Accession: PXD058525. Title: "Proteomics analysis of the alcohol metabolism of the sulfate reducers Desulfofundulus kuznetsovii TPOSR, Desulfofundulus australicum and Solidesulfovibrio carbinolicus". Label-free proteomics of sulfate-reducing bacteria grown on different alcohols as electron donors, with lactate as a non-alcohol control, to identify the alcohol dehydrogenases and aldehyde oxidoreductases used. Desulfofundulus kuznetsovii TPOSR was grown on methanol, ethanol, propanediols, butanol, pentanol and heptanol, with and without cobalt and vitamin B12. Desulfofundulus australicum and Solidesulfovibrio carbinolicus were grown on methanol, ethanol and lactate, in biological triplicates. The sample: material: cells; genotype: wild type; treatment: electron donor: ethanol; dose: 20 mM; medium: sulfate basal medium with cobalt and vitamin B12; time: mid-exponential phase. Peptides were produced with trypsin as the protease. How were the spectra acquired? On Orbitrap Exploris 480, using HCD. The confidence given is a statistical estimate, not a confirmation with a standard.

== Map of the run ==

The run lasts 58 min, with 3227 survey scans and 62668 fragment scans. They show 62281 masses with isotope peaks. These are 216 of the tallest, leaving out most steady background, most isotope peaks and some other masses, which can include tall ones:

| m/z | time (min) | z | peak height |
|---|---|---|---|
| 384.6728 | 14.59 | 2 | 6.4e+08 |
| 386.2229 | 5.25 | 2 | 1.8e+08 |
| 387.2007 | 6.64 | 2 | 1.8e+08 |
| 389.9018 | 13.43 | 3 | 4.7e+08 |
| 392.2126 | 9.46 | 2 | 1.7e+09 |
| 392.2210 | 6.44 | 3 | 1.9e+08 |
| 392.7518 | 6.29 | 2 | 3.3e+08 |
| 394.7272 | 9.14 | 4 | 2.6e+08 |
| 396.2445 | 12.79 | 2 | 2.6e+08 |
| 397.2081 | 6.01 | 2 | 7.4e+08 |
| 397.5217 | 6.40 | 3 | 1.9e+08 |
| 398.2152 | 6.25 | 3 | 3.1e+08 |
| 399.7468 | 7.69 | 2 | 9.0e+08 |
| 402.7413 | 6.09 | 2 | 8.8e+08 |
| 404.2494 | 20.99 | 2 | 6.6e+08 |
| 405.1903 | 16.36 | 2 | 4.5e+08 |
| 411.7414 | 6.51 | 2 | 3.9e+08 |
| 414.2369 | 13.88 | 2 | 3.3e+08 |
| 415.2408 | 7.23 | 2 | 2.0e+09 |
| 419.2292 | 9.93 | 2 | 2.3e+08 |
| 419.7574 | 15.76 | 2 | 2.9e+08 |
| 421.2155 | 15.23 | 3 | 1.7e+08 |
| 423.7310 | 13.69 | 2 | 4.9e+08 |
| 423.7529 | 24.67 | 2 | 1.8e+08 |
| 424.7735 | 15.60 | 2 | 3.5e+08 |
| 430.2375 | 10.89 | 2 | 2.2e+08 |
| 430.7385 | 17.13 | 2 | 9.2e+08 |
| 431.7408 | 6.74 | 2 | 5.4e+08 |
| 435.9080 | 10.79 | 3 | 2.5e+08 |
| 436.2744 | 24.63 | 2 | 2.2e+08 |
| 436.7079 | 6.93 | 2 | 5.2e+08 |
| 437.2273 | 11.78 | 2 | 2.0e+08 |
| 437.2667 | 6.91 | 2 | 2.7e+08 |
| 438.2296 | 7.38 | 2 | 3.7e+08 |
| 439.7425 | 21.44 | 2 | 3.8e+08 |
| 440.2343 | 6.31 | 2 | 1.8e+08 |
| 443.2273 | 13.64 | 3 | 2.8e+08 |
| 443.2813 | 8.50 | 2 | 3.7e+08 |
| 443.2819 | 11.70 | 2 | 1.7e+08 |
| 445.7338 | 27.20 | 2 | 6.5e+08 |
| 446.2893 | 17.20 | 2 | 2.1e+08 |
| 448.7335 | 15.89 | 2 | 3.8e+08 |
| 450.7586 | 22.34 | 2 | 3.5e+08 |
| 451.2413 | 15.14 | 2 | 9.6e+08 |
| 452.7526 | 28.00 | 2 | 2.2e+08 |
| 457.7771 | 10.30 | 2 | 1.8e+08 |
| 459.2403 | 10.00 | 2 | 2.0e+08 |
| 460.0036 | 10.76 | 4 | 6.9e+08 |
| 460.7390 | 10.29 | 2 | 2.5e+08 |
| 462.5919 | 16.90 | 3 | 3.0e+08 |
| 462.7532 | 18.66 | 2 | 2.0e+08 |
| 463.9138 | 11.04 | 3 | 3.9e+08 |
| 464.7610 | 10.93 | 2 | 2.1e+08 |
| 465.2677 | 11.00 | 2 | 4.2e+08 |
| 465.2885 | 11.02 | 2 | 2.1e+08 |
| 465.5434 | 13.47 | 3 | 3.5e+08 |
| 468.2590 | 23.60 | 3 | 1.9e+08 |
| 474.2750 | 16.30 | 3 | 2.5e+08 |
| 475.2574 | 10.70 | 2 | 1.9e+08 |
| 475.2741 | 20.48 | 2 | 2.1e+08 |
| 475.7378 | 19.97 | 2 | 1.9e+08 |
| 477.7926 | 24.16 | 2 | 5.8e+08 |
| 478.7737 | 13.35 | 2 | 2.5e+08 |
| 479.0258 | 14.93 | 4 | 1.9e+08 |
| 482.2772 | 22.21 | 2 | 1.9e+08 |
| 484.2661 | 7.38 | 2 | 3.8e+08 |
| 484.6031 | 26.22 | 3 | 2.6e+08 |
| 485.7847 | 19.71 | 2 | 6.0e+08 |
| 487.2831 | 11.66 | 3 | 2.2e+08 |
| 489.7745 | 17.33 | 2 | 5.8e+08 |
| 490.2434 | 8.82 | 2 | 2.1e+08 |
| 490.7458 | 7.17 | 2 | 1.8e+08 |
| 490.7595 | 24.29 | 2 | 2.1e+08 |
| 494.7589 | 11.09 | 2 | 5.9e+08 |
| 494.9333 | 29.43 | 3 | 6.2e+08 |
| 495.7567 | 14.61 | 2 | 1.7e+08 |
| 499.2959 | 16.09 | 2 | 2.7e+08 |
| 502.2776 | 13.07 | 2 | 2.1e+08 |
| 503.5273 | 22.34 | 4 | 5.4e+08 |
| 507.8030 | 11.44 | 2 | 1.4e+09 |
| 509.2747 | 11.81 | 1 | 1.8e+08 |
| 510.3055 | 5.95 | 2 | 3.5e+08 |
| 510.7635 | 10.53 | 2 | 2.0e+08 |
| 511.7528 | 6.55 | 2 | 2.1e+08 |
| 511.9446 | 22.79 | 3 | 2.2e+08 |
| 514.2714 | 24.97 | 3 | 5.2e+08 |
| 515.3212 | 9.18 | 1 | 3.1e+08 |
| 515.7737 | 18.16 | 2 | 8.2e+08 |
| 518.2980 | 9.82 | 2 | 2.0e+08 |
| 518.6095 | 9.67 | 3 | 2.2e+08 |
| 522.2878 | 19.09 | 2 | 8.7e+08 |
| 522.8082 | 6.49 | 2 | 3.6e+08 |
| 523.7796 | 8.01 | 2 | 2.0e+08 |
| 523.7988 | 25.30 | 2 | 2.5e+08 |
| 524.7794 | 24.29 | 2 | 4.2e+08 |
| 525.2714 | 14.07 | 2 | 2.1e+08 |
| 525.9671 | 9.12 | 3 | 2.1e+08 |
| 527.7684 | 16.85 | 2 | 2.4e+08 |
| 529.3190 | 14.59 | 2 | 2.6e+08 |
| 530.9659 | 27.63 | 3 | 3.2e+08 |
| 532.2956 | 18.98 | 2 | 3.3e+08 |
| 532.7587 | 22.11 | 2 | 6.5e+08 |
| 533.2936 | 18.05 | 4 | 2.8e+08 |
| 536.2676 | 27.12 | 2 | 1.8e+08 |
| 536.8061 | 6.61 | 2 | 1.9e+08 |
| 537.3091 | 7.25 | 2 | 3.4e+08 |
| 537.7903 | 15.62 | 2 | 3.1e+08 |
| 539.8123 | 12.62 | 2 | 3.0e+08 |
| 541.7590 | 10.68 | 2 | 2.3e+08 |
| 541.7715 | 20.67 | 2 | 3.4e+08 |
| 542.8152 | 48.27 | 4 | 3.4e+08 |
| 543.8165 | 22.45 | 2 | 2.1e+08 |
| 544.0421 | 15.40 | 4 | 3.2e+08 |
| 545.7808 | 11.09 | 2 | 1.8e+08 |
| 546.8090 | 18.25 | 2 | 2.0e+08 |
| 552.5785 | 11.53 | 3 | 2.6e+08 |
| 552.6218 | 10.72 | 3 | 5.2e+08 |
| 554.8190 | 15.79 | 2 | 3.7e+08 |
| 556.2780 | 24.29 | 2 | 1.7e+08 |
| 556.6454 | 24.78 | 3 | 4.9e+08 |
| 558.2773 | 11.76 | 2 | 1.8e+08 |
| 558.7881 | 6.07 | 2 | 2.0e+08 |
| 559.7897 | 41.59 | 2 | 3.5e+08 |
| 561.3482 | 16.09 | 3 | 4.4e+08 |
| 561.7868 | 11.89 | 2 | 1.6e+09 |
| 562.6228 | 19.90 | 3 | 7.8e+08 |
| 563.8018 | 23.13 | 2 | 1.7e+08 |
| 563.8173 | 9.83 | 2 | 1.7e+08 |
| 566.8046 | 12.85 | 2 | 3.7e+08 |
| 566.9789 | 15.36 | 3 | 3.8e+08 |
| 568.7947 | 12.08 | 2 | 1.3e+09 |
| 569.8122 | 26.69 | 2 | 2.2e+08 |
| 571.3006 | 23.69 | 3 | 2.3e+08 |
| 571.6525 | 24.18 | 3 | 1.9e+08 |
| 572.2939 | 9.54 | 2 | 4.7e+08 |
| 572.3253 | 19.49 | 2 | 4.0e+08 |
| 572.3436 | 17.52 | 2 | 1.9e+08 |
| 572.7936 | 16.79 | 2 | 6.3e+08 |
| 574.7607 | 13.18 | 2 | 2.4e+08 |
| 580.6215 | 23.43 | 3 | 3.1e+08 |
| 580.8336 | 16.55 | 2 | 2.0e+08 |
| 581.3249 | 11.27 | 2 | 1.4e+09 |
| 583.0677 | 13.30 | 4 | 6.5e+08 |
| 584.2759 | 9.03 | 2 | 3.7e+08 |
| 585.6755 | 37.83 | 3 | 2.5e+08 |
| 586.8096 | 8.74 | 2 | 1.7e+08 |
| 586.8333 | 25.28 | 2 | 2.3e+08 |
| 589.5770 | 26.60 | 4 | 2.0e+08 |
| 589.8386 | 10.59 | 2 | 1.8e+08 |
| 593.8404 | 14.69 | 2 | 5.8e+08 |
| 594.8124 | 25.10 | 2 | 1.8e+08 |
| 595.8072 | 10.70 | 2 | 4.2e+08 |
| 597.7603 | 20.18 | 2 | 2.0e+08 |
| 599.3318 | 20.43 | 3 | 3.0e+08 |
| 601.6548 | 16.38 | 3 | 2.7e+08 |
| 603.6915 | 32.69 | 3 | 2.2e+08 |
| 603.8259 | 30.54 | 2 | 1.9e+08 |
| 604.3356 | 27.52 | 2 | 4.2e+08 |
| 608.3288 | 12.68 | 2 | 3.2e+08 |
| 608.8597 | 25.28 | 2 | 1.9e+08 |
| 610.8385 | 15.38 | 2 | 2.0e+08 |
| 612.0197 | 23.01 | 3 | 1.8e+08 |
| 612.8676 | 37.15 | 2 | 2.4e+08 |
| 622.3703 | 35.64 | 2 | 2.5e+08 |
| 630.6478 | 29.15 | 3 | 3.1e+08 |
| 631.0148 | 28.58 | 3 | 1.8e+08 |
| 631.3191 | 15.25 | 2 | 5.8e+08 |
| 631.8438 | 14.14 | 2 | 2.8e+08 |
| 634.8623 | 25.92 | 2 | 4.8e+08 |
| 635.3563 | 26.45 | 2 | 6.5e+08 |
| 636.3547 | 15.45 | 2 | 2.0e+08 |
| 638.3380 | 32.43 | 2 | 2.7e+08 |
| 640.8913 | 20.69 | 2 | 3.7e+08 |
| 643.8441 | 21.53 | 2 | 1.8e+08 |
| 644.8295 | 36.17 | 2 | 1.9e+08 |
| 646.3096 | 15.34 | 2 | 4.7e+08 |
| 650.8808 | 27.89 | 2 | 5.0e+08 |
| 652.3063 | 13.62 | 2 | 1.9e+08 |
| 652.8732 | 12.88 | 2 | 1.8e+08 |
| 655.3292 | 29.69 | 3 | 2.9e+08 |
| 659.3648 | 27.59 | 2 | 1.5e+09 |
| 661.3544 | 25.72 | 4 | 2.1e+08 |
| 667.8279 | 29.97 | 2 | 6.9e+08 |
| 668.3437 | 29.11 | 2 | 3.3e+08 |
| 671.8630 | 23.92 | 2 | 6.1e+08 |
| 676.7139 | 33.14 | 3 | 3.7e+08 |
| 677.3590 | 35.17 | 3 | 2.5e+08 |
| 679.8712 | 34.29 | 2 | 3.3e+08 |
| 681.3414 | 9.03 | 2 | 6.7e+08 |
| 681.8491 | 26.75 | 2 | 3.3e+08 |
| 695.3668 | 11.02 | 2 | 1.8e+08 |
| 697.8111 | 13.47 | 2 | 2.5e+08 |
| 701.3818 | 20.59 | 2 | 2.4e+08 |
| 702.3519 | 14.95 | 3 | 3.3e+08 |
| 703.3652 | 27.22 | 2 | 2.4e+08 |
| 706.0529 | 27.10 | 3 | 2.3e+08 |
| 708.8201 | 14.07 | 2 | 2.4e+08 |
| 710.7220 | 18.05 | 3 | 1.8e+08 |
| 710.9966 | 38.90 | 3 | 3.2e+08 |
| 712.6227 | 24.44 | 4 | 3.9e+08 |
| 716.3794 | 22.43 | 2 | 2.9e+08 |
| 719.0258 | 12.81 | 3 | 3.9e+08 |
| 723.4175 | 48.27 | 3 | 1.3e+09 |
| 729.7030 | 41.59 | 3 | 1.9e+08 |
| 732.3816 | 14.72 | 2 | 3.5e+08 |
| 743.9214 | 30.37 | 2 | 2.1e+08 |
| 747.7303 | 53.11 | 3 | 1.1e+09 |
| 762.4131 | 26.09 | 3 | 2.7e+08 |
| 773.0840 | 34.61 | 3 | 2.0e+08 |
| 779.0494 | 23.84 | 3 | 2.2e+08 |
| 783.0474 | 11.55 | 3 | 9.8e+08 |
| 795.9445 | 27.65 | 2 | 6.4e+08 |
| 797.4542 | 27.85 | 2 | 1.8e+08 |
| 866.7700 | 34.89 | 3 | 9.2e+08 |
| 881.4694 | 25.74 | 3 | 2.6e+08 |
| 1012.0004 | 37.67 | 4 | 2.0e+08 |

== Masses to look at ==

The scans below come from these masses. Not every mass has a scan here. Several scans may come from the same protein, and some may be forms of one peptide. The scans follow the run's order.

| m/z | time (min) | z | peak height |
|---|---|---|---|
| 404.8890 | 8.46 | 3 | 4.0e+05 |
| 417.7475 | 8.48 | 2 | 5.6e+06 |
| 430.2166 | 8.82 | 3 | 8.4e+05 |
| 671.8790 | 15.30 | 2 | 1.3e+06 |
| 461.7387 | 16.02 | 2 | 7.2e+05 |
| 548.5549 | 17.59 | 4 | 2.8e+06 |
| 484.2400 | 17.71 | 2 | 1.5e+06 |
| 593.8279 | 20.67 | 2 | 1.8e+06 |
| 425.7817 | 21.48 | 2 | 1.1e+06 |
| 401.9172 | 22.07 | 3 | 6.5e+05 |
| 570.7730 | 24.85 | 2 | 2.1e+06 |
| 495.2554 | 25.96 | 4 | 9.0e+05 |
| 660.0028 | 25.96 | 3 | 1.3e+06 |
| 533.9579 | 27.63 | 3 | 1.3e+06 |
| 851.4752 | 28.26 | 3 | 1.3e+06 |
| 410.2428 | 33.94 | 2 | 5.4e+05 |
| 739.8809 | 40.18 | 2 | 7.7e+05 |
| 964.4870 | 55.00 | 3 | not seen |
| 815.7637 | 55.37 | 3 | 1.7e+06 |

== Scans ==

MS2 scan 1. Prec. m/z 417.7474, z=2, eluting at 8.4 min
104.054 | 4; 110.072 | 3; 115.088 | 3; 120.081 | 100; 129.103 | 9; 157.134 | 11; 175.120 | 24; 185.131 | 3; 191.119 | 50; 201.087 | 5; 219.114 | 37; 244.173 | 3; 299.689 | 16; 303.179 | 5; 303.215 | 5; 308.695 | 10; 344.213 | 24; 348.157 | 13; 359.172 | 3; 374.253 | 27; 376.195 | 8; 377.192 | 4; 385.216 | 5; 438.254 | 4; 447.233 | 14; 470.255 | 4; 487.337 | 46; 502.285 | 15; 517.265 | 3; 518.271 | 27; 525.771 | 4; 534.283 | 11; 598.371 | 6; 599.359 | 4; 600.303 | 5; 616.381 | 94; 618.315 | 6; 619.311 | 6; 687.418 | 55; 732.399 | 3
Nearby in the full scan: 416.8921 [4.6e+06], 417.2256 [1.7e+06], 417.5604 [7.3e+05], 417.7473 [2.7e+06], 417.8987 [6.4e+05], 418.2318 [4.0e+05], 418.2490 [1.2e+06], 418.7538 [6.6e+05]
Matched peaks: y1 +R (175.120), y2 +K (303.215), y3 +A (374.253), y4 +I (487.337), y4(2+) (244.173), y5 +E (616.381), y5(2+) (308.695), y6 +A (687.418), y6(2+) (344.213), b2 +FA (219.114), b3 +E (348.157), y5-H2O (598.371), y5-NH3 (599.359), y5-H2O(2+) (299.689), a2 (191.119), int. IA-CO (157.134), int. IA (185.131), int. AE (201.087), Imm-F (120.081)
Putative peptide: FAEIAKR
Confidence in the match: 99%
Protein: Glycosyl transferase (C3Y92_01145, A0A4P6HG49, Solidesulfovibrio carbinolicus)
Likely interfering peptide: KGQAMTIAANSR, 3+, precursor 416.56. Ions: y3 (376.195), y4 (447.233), y5 (518.271), y7 (732.399)

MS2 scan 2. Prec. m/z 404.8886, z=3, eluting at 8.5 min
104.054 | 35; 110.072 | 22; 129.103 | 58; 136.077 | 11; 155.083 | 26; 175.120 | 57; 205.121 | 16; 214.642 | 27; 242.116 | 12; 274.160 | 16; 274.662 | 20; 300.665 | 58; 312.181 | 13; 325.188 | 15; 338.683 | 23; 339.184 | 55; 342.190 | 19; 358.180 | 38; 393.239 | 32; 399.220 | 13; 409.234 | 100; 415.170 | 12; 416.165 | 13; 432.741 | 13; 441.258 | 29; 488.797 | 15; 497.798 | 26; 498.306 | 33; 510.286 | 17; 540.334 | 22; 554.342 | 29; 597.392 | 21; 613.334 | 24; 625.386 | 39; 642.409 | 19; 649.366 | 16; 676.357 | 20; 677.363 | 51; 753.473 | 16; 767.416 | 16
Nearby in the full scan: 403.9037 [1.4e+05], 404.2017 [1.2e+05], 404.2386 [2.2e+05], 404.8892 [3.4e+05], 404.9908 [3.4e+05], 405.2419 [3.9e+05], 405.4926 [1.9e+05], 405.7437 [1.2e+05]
Matched peaks: y1 +R (175.120), y3(2+) +RP (214.642), y5(2+) +GD (300.665), y6(2+) +D (358.180), b4 (498.306), b5 +D (613.334)
Putative peptide: RLLDDGDRPR
Confidence in the match: 90%
Protein: MerR family DNA-binding transcriptional regulator (C3Y92_15650, A0A4P6HPA6, Solidesulfovibrio carbinolicus)

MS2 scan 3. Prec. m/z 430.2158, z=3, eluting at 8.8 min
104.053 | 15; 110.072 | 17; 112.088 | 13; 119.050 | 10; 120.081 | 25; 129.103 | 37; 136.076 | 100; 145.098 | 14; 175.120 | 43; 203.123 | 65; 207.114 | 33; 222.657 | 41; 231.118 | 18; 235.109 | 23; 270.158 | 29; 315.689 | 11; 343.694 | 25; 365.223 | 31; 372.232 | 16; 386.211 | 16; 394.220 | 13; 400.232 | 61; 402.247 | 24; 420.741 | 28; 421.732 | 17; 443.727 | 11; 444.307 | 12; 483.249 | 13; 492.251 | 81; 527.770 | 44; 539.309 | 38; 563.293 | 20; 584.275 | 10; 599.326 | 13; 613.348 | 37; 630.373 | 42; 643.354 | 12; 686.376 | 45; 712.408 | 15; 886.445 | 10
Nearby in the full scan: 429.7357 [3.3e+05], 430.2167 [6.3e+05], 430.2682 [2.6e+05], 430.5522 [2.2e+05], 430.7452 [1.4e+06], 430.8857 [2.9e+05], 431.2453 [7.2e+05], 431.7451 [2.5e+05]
Matched peaks: y1 +R (175.120), y4 +PAG (400.232), y6 +KD (643.354), y8(2+) +GA (386.211), y9 +D (886.445), y9(2+) (443.727), y10(2+) +P (492.251), y11(2+) +A (527.770), y12(2+) +A (563.293), b2 +YA (235.109), y10-H2O(2+) (483.249), a2 (207.114), Imm-R-NH3 (112.088), Imm-Y (136.076)
Putative peptide: YAAPDGAKDPAGR
Confidence in the match: 99%
Protein: Cytochrome C (C3Y92_04105, A0A4P6HHI8, Solidesulfovibrio carbinolicus)

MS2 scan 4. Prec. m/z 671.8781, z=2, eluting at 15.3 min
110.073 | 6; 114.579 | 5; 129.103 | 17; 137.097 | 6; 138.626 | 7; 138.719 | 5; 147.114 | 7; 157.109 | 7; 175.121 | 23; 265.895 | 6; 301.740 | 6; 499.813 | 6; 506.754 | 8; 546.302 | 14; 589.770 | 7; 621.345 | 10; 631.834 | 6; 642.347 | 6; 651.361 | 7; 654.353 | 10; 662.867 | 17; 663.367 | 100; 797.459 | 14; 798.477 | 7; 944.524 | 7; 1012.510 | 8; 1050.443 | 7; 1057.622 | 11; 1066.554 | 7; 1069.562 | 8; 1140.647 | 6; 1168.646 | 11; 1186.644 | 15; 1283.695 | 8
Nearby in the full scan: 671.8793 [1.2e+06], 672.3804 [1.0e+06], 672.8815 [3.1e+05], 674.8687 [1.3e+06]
Matched peaks: y1 +R (175.121), y5 (546.302), y9 (944.524), y10 +I (1057.622), y11 +E (1186.644), b7 (797.459), b10 +SQG (1069.562), b11 +V (1168.646), y1-H2O (157.109), a11 (1140.647), precursor-H2O(2+) (662.867), precursor-NH3(2+) (663.367)
Putative peptide: REIGVLESQGVR
Confidence in the match: 90%
Protein: Glycosyl transferase (C3Y92_01145, A0A4P6HG49, Solidesulfovibrio carbinolicus)

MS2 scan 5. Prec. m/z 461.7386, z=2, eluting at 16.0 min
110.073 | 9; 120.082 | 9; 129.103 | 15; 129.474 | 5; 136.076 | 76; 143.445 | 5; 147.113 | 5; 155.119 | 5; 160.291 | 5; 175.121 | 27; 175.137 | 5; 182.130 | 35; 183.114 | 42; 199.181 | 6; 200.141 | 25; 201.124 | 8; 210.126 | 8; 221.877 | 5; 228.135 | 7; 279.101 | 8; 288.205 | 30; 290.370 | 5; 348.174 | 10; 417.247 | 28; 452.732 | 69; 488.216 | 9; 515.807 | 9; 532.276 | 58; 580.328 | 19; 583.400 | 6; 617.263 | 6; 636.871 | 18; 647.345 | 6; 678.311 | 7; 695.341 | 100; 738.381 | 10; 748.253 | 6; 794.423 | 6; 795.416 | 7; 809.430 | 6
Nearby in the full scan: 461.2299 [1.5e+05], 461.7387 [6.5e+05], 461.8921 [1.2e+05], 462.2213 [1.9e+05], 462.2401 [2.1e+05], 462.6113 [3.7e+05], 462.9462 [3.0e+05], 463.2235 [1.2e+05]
Matched peaks: y1 +R (175.121), y2 +L (288.205), y3 +E (417.247), y4 +D (532.276), y5 +Y (695.341), y5(2+) (348.174), b2 +QV (228.135), y5-NH3 (678.311), b2-H2O (210.126), b4-H2O (488.216), b5-H2O (617.263), a2 (200.141), precursor-H2O(2+) (452.732), int. YD (279.101), Imm-Y (136.076)
Putative peptide: QVYDELR
Confidence in the match: 90%
Protein: MerR family DNA-binding transcriptional regulator (C3Y92_15650, A0A4P6HPA6, Solidesulfovibrio carbinolicus)

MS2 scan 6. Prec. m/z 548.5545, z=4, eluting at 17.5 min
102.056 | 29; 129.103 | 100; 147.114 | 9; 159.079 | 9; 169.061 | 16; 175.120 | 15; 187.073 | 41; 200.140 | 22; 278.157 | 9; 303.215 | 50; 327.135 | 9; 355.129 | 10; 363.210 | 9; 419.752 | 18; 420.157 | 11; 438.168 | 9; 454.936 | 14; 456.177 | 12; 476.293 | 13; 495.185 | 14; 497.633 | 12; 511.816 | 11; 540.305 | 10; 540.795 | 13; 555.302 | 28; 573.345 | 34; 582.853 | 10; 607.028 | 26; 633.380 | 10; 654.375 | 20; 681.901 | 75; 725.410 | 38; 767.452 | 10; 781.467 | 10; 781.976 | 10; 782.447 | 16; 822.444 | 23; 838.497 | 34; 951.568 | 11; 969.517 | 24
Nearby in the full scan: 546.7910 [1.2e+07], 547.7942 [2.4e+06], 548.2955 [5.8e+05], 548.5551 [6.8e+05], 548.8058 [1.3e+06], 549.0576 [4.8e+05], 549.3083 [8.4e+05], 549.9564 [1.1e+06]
Matched peaks: y1 +R (175.120), y2 +K (303.215), y4 +HD (555.302), y4(2+) (278.157), y5 +V (654.375), y6 +A (725.410), y6(2+) (363.210), y7 +L (838.497), y7(2+) (419.752), y8 +I (951.568), y8(2+) (476.293), y9(2+) +A (511.816), y11(2+) +AA (582.853), y12(2+) +T (633.380), y13(2+) +P (681.901), y13(3+) (454.936), y14(3+) +K (497.633), y15(2+) +A (781.467), y17(3+) +GV (573.345), y18(3+) +T (607.028), b2 +EG (187.073), b2-H2O (169.061), b4-H2O (355.129), b5-H2O (456.177), a1 (102.056), a2 (159.079), int. AK (200.140)
Putative peptide: EGGETGVAKPTAAAILAVHDKR
Confidence in the match: 99%
Protein: Cytochrome C (C3Y92_04105, A0A4P6HHI8, Solidesulfovibrio carbinolicus)

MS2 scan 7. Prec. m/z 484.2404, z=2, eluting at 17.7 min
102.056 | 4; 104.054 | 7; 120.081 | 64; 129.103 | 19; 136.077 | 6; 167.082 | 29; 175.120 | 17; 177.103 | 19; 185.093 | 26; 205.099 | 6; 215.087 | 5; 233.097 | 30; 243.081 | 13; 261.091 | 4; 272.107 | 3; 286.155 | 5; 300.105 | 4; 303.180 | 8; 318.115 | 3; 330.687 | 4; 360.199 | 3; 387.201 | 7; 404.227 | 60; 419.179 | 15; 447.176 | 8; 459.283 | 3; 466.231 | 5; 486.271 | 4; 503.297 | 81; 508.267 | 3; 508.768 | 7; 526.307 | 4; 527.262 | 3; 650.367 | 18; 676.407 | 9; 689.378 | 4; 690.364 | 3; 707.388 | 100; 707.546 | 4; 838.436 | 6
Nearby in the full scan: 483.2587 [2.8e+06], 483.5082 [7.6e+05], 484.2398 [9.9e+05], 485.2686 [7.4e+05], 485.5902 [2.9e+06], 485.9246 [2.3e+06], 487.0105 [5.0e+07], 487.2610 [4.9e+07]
Matched peaks: y1 +R (175.120), y2 +Q (303.180), y3 +T (404.227), y4 +V (503.297), y5 +F (650.367), y6 +G (707.388), y7 +M (838.436), b2 +EM (261.091), b3 +G (318.115), y2-NH3 (286.155), y3-NH3 (387.201), y4-NH3 (486.271), y6-H2O (689.378), y6-NH3 (690.364), b2-H2O (243.081), b3-H2O (300.105), b4-H2O (447.176), a1 (102.056), a2 (233.097), int. GF-CO (177.103), int. GF (205.099), Imm-M (104.054), Imm-F (120.081)
Putative peptide: EMGFVTQR
Confidence in the match: 99%
Protein: Glycosyl transferase (C3Y92_01145, A0A4P6HG49, Solidesulfovibrio carbinolicus)

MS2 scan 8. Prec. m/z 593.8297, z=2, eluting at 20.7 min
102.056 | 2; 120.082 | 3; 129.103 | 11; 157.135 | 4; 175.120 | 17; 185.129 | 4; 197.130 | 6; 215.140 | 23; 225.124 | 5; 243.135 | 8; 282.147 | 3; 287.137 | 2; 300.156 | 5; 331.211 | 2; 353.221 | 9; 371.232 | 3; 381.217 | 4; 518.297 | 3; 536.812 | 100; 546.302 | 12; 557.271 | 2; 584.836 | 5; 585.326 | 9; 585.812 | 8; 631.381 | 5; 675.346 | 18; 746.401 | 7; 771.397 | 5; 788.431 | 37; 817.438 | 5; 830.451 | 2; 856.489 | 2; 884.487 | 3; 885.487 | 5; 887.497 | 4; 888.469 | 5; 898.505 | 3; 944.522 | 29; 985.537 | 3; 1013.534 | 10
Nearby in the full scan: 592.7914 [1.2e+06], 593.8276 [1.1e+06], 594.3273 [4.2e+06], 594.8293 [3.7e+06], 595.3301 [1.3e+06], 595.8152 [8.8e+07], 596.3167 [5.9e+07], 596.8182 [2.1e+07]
Compared with scan 4, the neutral mass is about 156.10 Da lighter. Recurring here: that scan's y1, y5 and y9.
Matched peaks: y1 +R (175.120), y3 +GV (331.211), y5 +SQ (546.302), y6 +E (675.346), y7 +L (788.431), y8 +V (887.497), y9 +G (944.522), b2 +EI (243.135), b3 +G (300.156), y7-NH3 (771.397), b2-H2O (225.124), b3-H2O (282.147), b4-H2O (381.217), a1 (102.056), a2 (215.140)
Putative peptide: EIGVLESQGVR
Confidence in the match: 99%
Protein: Glycosyl transferase (C3Y92_01145, A0A4P6HG49, Solidesulfovibrio carbinolicus)

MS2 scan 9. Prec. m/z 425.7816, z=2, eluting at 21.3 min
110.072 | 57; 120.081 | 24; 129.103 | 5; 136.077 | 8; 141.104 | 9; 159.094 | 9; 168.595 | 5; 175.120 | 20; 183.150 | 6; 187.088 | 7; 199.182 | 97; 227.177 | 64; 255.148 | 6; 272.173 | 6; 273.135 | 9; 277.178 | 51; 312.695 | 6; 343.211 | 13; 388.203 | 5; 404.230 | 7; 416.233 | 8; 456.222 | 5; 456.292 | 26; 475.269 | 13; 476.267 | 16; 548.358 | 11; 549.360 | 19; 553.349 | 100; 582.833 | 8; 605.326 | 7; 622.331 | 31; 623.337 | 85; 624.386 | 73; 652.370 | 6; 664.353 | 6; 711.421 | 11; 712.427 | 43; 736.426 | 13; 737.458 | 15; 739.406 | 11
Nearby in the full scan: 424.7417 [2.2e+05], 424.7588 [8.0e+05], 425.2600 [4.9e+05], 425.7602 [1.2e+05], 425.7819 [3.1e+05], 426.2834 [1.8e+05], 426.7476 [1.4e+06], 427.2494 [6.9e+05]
Matched peaks: y1 +R (175.120), y2 +P (272.173), y3 +A (343.211), y4 +L (456.292), y5 +P (553.349), y5(2+) (277.178), y6 +A (624.386), y6(2+) (312.695), b2 +LL (227.177), y2-NH3 (255.148), a2 (199.182)
Putative peptide: LLAPLAPR
Confidence in the match: 99%
Protein: Cytochrome C (C3Y92_04105, A0A4P6HHI8, Solidesulfovibrio carbinolicus)

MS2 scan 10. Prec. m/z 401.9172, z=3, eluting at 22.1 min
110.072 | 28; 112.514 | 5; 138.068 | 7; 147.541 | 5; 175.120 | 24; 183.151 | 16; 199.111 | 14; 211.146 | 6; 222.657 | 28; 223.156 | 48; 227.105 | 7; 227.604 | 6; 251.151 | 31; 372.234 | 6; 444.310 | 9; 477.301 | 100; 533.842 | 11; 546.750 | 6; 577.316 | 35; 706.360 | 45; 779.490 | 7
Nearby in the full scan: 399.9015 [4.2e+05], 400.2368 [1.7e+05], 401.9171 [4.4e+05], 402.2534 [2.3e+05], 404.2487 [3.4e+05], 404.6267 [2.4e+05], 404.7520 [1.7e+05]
Matched peaks: y1 +R (175.120), y3 +LR (444.310), y3(2+) (222.657), y6(2+) +LAD (372.234), y8(2+) +PI (477.301), y9(2+) +L (533.842), b2 +HL (251.151), a2 (223.156), int. LP-CO (183.151), int. LP (211.146), Imm-H (110.072)
Putative peptide: HLPILADLRR
Confidence in the match: 99%
Protein: Cell division protein FtsQ (C3Y92_05300, A0A4P6HNG8, Solidesulfovibrio carbinolicus)

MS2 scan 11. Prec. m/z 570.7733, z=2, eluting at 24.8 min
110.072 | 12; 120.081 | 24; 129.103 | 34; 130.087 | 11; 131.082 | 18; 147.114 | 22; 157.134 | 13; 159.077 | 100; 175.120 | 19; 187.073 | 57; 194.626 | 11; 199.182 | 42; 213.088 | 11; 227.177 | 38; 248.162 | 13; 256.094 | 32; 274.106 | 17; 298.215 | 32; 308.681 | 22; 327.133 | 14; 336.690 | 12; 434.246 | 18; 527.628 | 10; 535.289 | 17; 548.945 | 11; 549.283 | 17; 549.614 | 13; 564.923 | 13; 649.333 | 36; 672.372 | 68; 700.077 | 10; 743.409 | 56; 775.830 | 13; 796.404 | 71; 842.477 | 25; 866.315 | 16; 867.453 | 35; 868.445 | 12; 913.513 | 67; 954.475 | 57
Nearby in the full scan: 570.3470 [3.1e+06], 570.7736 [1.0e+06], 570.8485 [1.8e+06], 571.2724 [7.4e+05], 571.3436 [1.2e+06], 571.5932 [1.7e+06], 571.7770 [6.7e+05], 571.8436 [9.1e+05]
Matched peaks: y1 +K (147.114), y2 +T (248.162), y3 +W (434.246), y4 +T (535.289), y5 +N (649.333), y6 +F (796.404), y8 +SA (954.475), b2 +DA (187.073), b3 +S (274.106), y1-H2O (129.103), y1-NH3 (130.087), b3-H2O (256.094), b4-H2O (327.133), a2 (159.077), Imm-F (120.081)
Putative peptide: DASAFNTWTK
Confidence in the match: 99%
Protein: Cytochrome C (C3Y92_04105, A0A4P6HHI8, Solidesulfovibrio carbinolicus)
Likely interfering peptide: LLAVAPEGLTR, 2+, precursor 570.35. Ions: y1 (175.120), b2 (227.177), b3 (298.215), y6 (672.372), y7 (743.409), y8 (842.477), y9 (913.513)

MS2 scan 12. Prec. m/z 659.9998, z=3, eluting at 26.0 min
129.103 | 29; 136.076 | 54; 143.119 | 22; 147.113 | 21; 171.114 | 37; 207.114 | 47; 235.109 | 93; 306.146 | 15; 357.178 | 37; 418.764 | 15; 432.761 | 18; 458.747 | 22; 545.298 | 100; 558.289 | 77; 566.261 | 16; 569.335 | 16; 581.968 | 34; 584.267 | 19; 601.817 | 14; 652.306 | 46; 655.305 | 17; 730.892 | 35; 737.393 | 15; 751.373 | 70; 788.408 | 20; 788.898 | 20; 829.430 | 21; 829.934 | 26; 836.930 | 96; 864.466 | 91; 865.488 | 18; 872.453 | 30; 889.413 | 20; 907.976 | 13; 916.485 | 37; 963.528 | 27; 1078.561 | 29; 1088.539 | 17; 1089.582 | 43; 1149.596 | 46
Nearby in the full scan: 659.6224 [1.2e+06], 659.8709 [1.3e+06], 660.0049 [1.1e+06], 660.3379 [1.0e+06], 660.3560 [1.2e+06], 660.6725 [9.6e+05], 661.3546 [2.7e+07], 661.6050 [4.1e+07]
Against scan 3, the neutral mass is about 689.35 Da heavier. Shared peaks include that scan's b2. Shifted by that mass, divided by the ion's charge: that scan's y1 to 864.466 (y6 here), y4 to 1089.582 (y9 here), y8(2+) to 730.892 (y13(2+) here), y9(2+) to 788.408 (y14(2+) here), y10(2+) to 836.930 (y15(2+) here).
Matched peaks: y1 +K (147.113), y6 (864.466), y9 +PAG (1089.582), y9(2+) (545.298), y13(2+) (730.892), y14(2+) +D (788.408), y15(2+) +P (836.930), y15(3+) (558.289), y16(2+) +A (872.453), y16(3+) (581.968), y17(2+) +A (907.976), b2 +YA (235.109), b3 +A (306.146), b9 (889.413), y1-H2O (129.103), a2 (207.114), int. PDGAKD (584.267), Imm-Y (136.076)
Putative peptide: YAAPDGAKDPAGRLDFWK
Confidence in the match: 90%
Protein: Cytochrome C (C3Y92_04105, A0A4P6HHI8, Solidesulfovibrio carbinolicus)

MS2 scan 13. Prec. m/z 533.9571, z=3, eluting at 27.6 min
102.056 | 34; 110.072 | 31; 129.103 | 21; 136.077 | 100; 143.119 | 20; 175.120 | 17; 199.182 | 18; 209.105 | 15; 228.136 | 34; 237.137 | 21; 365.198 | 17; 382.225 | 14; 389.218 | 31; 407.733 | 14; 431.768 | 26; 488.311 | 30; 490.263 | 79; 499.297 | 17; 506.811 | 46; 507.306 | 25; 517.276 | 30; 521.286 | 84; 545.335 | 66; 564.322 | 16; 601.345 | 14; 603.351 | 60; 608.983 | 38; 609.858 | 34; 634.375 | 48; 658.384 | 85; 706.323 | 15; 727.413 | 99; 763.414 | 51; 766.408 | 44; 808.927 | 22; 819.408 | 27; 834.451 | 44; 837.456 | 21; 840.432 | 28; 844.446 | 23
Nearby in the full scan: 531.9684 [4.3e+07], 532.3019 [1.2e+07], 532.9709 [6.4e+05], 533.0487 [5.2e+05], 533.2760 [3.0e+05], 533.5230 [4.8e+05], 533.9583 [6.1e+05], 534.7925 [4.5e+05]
Matched peaks: y4 (389.218), y5 +T (490.263), y6 +L (603.351), y7 +Y (766.408), y8 +A (837.456), b2 +HV (237.137), b4 +GA (365.198), b6 +VG (521.286), b7 +L (634.375), b8 +E (763.414), b9 +A (834.451), y1-H2O (129.103), int. VGA (228.136), Imm-E (102.056), Imm-H (110.072), Imm-Y (136.077)
Putative peptide: HVGAVGLEAYLTGQGK
Confidence in the match: 99%
Protein: Cytochrome C (C3Y92_04105, A0A4P6HHI8, Solidesulfovibrio carbinolicus)

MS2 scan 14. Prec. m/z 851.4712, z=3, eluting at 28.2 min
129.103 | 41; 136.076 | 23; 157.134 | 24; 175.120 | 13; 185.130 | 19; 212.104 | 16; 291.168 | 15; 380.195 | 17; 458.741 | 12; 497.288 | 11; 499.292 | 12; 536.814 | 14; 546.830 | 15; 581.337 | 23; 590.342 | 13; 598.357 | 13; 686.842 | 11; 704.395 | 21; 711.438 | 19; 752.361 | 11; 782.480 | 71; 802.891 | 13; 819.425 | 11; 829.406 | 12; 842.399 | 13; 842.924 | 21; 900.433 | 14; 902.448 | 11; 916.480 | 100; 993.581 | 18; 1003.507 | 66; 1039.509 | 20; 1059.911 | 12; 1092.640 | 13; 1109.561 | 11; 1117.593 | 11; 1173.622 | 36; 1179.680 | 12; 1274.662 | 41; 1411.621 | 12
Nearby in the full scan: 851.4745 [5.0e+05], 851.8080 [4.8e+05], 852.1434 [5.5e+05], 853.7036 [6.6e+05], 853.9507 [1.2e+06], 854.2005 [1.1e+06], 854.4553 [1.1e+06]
Matched peaks: y3 +SGK (291.168), y8 (704.395), y9 +D (819.425), y10 +P (916.480), y10(2+) (458.741), y11 +S (1003.507), y13 +GL (1173.622), y14 +T (1274.662), b2 +AL (185.130), b6 (598.357), b7 +L (711.438), b8 +A (782.480), b10 +PN (993.581), b10(2+) (497.288), b11 +V (1092.640), b11(2+) (546.830), b12 +S (1179.680), b12(2+) (590.342), y1-H2O (129.103), b6-NH3 (581.337), a2 (157.134), int. PN (212.104)
Putative peptide: ALVGKELAPNVSVTGLSPDGTLAASGK
Confidence in the match: 99%
Protein: Cytochrome C (C3Y92_04105, A0A4P6HHI8, Solidesulfovibrio carbinolicus)

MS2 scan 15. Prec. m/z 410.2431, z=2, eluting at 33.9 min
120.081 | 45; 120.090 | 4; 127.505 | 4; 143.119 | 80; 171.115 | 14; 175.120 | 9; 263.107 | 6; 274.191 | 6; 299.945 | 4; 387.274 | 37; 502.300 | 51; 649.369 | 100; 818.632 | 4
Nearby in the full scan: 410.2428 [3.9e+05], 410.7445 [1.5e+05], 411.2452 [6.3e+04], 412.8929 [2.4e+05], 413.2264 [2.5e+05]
Matched peaks: y1 +R (175.120), y2 +V (274.191), y3 +L (387.274), y4 +D (502.300), y5 +F (649.369), b2 +GL (171.115), a2 (143.119), int. FD (263.107), Imm-F (120.081)
Putative peptide: GLFDLVR
Confidence in the match: 99%
Protein: Glycosyl transferase (C3Y92_01145, A0A4P6HG49, Solidesulfovibrio carbinolicus)

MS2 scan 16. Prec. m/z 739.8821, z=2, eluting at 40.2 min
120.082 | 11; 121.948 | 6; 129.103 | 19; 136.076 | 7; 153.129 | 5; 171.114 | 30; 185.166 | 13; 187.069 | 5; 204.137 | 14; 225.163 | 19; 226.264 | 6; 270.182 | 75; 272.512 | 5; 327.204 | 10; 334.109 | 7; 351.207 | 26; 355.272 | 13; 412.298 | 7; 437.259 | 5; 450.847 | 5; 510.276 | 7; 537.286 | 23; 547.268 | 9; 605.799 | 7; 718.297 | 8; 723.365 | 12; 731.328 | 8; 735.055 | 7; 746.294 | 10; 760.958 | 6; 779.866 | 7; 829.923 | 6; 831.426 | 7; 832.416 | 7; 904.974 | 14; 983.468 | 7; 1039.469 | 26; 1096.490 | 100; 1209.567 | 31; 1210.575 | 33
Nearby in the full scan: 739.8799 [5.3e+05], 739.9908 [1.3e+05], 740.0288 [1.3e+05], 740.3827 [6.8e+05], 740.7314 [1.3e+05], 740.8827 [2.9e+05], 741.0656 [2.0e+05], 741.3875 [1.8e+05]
Matched peaks: y2 +GK (204.137), y3 +F (351.207), y4 +W (537.286), y5 +W (723.365), y9 (1039.469), y10 +G (1096.490), y11 +I (1209.567), b2 +LG (171.114), b3 +V (270.182), y1-H2O (129.103), int. GVIG (327.204), Imm-F (120.082), y11 M+1 (1210.575)
Putative peptide: LGVIGGGSDWWFGK
Confidence in the match: 99%
Protein: Glycosyl transferase (C3Y92_01145, A0A4P6HG49, Solidesulfovibrio carbinolicus)

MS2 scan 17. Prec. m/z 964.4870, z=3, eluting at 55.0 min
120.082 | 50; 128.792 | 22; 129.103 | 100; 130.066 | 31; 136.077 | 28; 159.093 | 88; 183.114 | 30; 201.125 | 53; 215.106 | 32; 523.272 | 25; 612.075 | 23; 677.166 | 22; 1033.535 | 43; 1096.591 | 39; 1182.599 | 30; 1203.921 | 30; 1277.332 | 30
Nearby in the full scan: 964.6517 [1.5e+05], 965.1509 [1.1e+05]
Matched peaks: -
Putative peptide: unknown

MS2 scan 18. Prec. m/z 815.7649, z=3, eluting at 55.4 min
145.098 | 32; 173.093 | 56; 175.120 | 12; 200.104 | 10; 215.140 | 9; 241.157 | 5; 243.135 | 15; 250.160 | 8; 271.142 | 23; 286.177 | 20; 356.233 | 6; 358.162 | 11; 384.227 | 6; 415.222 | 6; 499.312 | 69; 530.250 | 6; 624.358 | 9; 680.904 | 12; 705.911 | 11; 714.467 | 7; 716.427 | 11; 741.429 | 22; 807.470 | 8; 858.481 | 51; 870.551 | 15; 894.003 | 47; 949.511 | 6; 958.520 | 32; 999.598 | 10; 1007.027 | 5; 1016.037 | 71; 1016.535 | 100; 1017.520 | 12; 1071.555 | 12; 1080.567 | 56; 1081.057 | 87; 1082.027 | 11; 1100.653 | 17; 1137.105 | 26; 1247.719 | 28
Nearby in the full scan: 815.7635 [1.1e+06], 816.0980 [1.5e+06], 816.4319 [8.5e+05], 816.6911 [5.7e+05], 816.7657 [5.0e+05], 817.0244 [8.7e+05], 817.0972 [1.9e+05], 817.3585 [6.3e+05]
Matched peaks: y1 +R (175.120), y4 +PAR (499.312), y4(2+) (250.160), y13(2+) (705.911), y14(2+) +A (741.429), y16(2+) +SF (858.481), y17(2+) +A (894.003), y18(2+) +E (958.520), y19(2+) +D (1016.037), y20(2+) +E (1080.567), y21(2+) +L (1137.105), b2 +TA (173.093), b3 +L (286.177), b4 +E (415.222), b5 +D (530.250), y18-H2O(2+) (949.511), y19-H2O(2+) (1007.027), y20-H2O(2+) (1071.555), a2 (145.098), int. LE-CO (215.140), int. LE (243.135), int. LED (358.162), y19(2+) M+1 (1016.535)
Putative peptide: TALEDEASFAAEVLSLLADPARR
Confidence in the match: 90%
Protein: Glycosyl transferase (C3Y92_01145, A0A4P6HG49, Solidesulfovibrio carbinolicus)

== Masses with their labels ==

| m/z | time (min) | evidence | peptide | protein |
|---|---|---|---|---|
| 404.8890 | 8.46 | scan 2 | RLLDDGDRPR | MerR family DNA-binding transcriptional regulator (A0A4P6HPA6) |
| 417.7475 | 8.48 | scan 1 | FAEIAKR | Glycosyl transferase (A0A4P6HG49) |
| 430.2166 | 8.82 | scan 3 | YAAPDGAKDPAGR | Cytochrome C (A0A4P6HHI8) |
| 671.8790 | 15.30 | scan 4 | REIGVLESQGVR | Glycosyl transferase (A0A4P6HG49) |
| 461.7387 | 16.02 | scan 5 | QVYDELR | MerR family DNA-binding transcriptional regulator (A0A4P6HPA6) |
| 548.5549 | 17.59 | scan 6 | EGGETGVAKPTAAAILAVHDKR | Cytochrome C (A0A4P6HHI8) |
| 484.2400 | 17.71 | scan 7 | EMGFVTQR | Glycosyl transferase (A0A4P6HG49) |
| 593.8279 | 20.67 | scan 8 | EIGVLESQGVR | Glycosyl transferase (A0A4P6HG49) |
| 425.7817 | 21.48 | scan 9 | LLAPLAPR | Cytochrome C (A0A4P6HHI8) |
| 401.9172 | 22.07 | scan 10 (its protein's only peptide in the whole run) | HLPILADLRR | Cell division protein FtsQ (A0A4P6HNG8) (rests on one peptide) |
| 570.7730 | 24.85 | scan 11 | DASAFNTWTK | Cytochrome C (A0A4P6HHI8) |
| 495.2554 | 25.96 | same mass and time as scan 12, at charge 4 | YAAPDGAKDPAGRLDFWK | Cytochrome C (A0A4P6HHI8) |
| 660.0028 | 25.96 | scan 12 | YAAPDGAKDPAGRLDFWK | Cytochrome C (A0A4P6HHI8) |
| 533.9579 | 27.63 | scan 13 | HVGAVGLEAYLTGQGK | Cytochrome C (A0A4P6HHI8) |
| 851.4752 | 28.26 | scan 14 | ALVGKELAPNVSVTGLSPDGTLAASGK | Cytochrome C (A0A4P6HHI8) |
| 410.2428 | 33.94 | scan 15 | GLFDLVR | Glycosyl transferase (A0A4P6HG49) |
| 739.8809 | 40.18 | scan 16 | LGVIGGGSDWWFGK | Glycosyl transferase (A0A4P6HG49) |
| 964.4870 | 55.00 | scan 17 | not assigned | - |
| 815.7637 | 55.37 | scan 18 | TALEDEASFAAEVLSLLADPARR | Glycosyl transferase (A0A4P6HG49) |

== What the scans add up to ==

- Scans 1, 4, 7, 8, 15, 16 and 18: 7 peptides of Glycosyl transferase (C3Y92_01145, A0A4P6HG49, Solidesulfovibrio carbinolicus). These scans cover residues 23-29, 44-55, 232-238, 252-265, 342-364 and 387-394 of its 394 residues.
- Scans 2 and 5: 2 peptides of MerR family DNA-binding transcriptional regulator (C3Y92_15650, A0A4P6HPA6, Solidesulfovibrio carbinolicus). These scans cover residues 85-91 and 95-104 of its 108 residues.
- Scans 3, 6, 9, 11, 12, 13 and 14: 7 peptides of Cytochrome C (C3Y92_04105, A0A4P6HHI8, Solidesulfovibrio carbinolicus). These scans cover residues 383-398, 505-522, 526-552, 613-634, 749-756 and 789-798 of its 877 residues.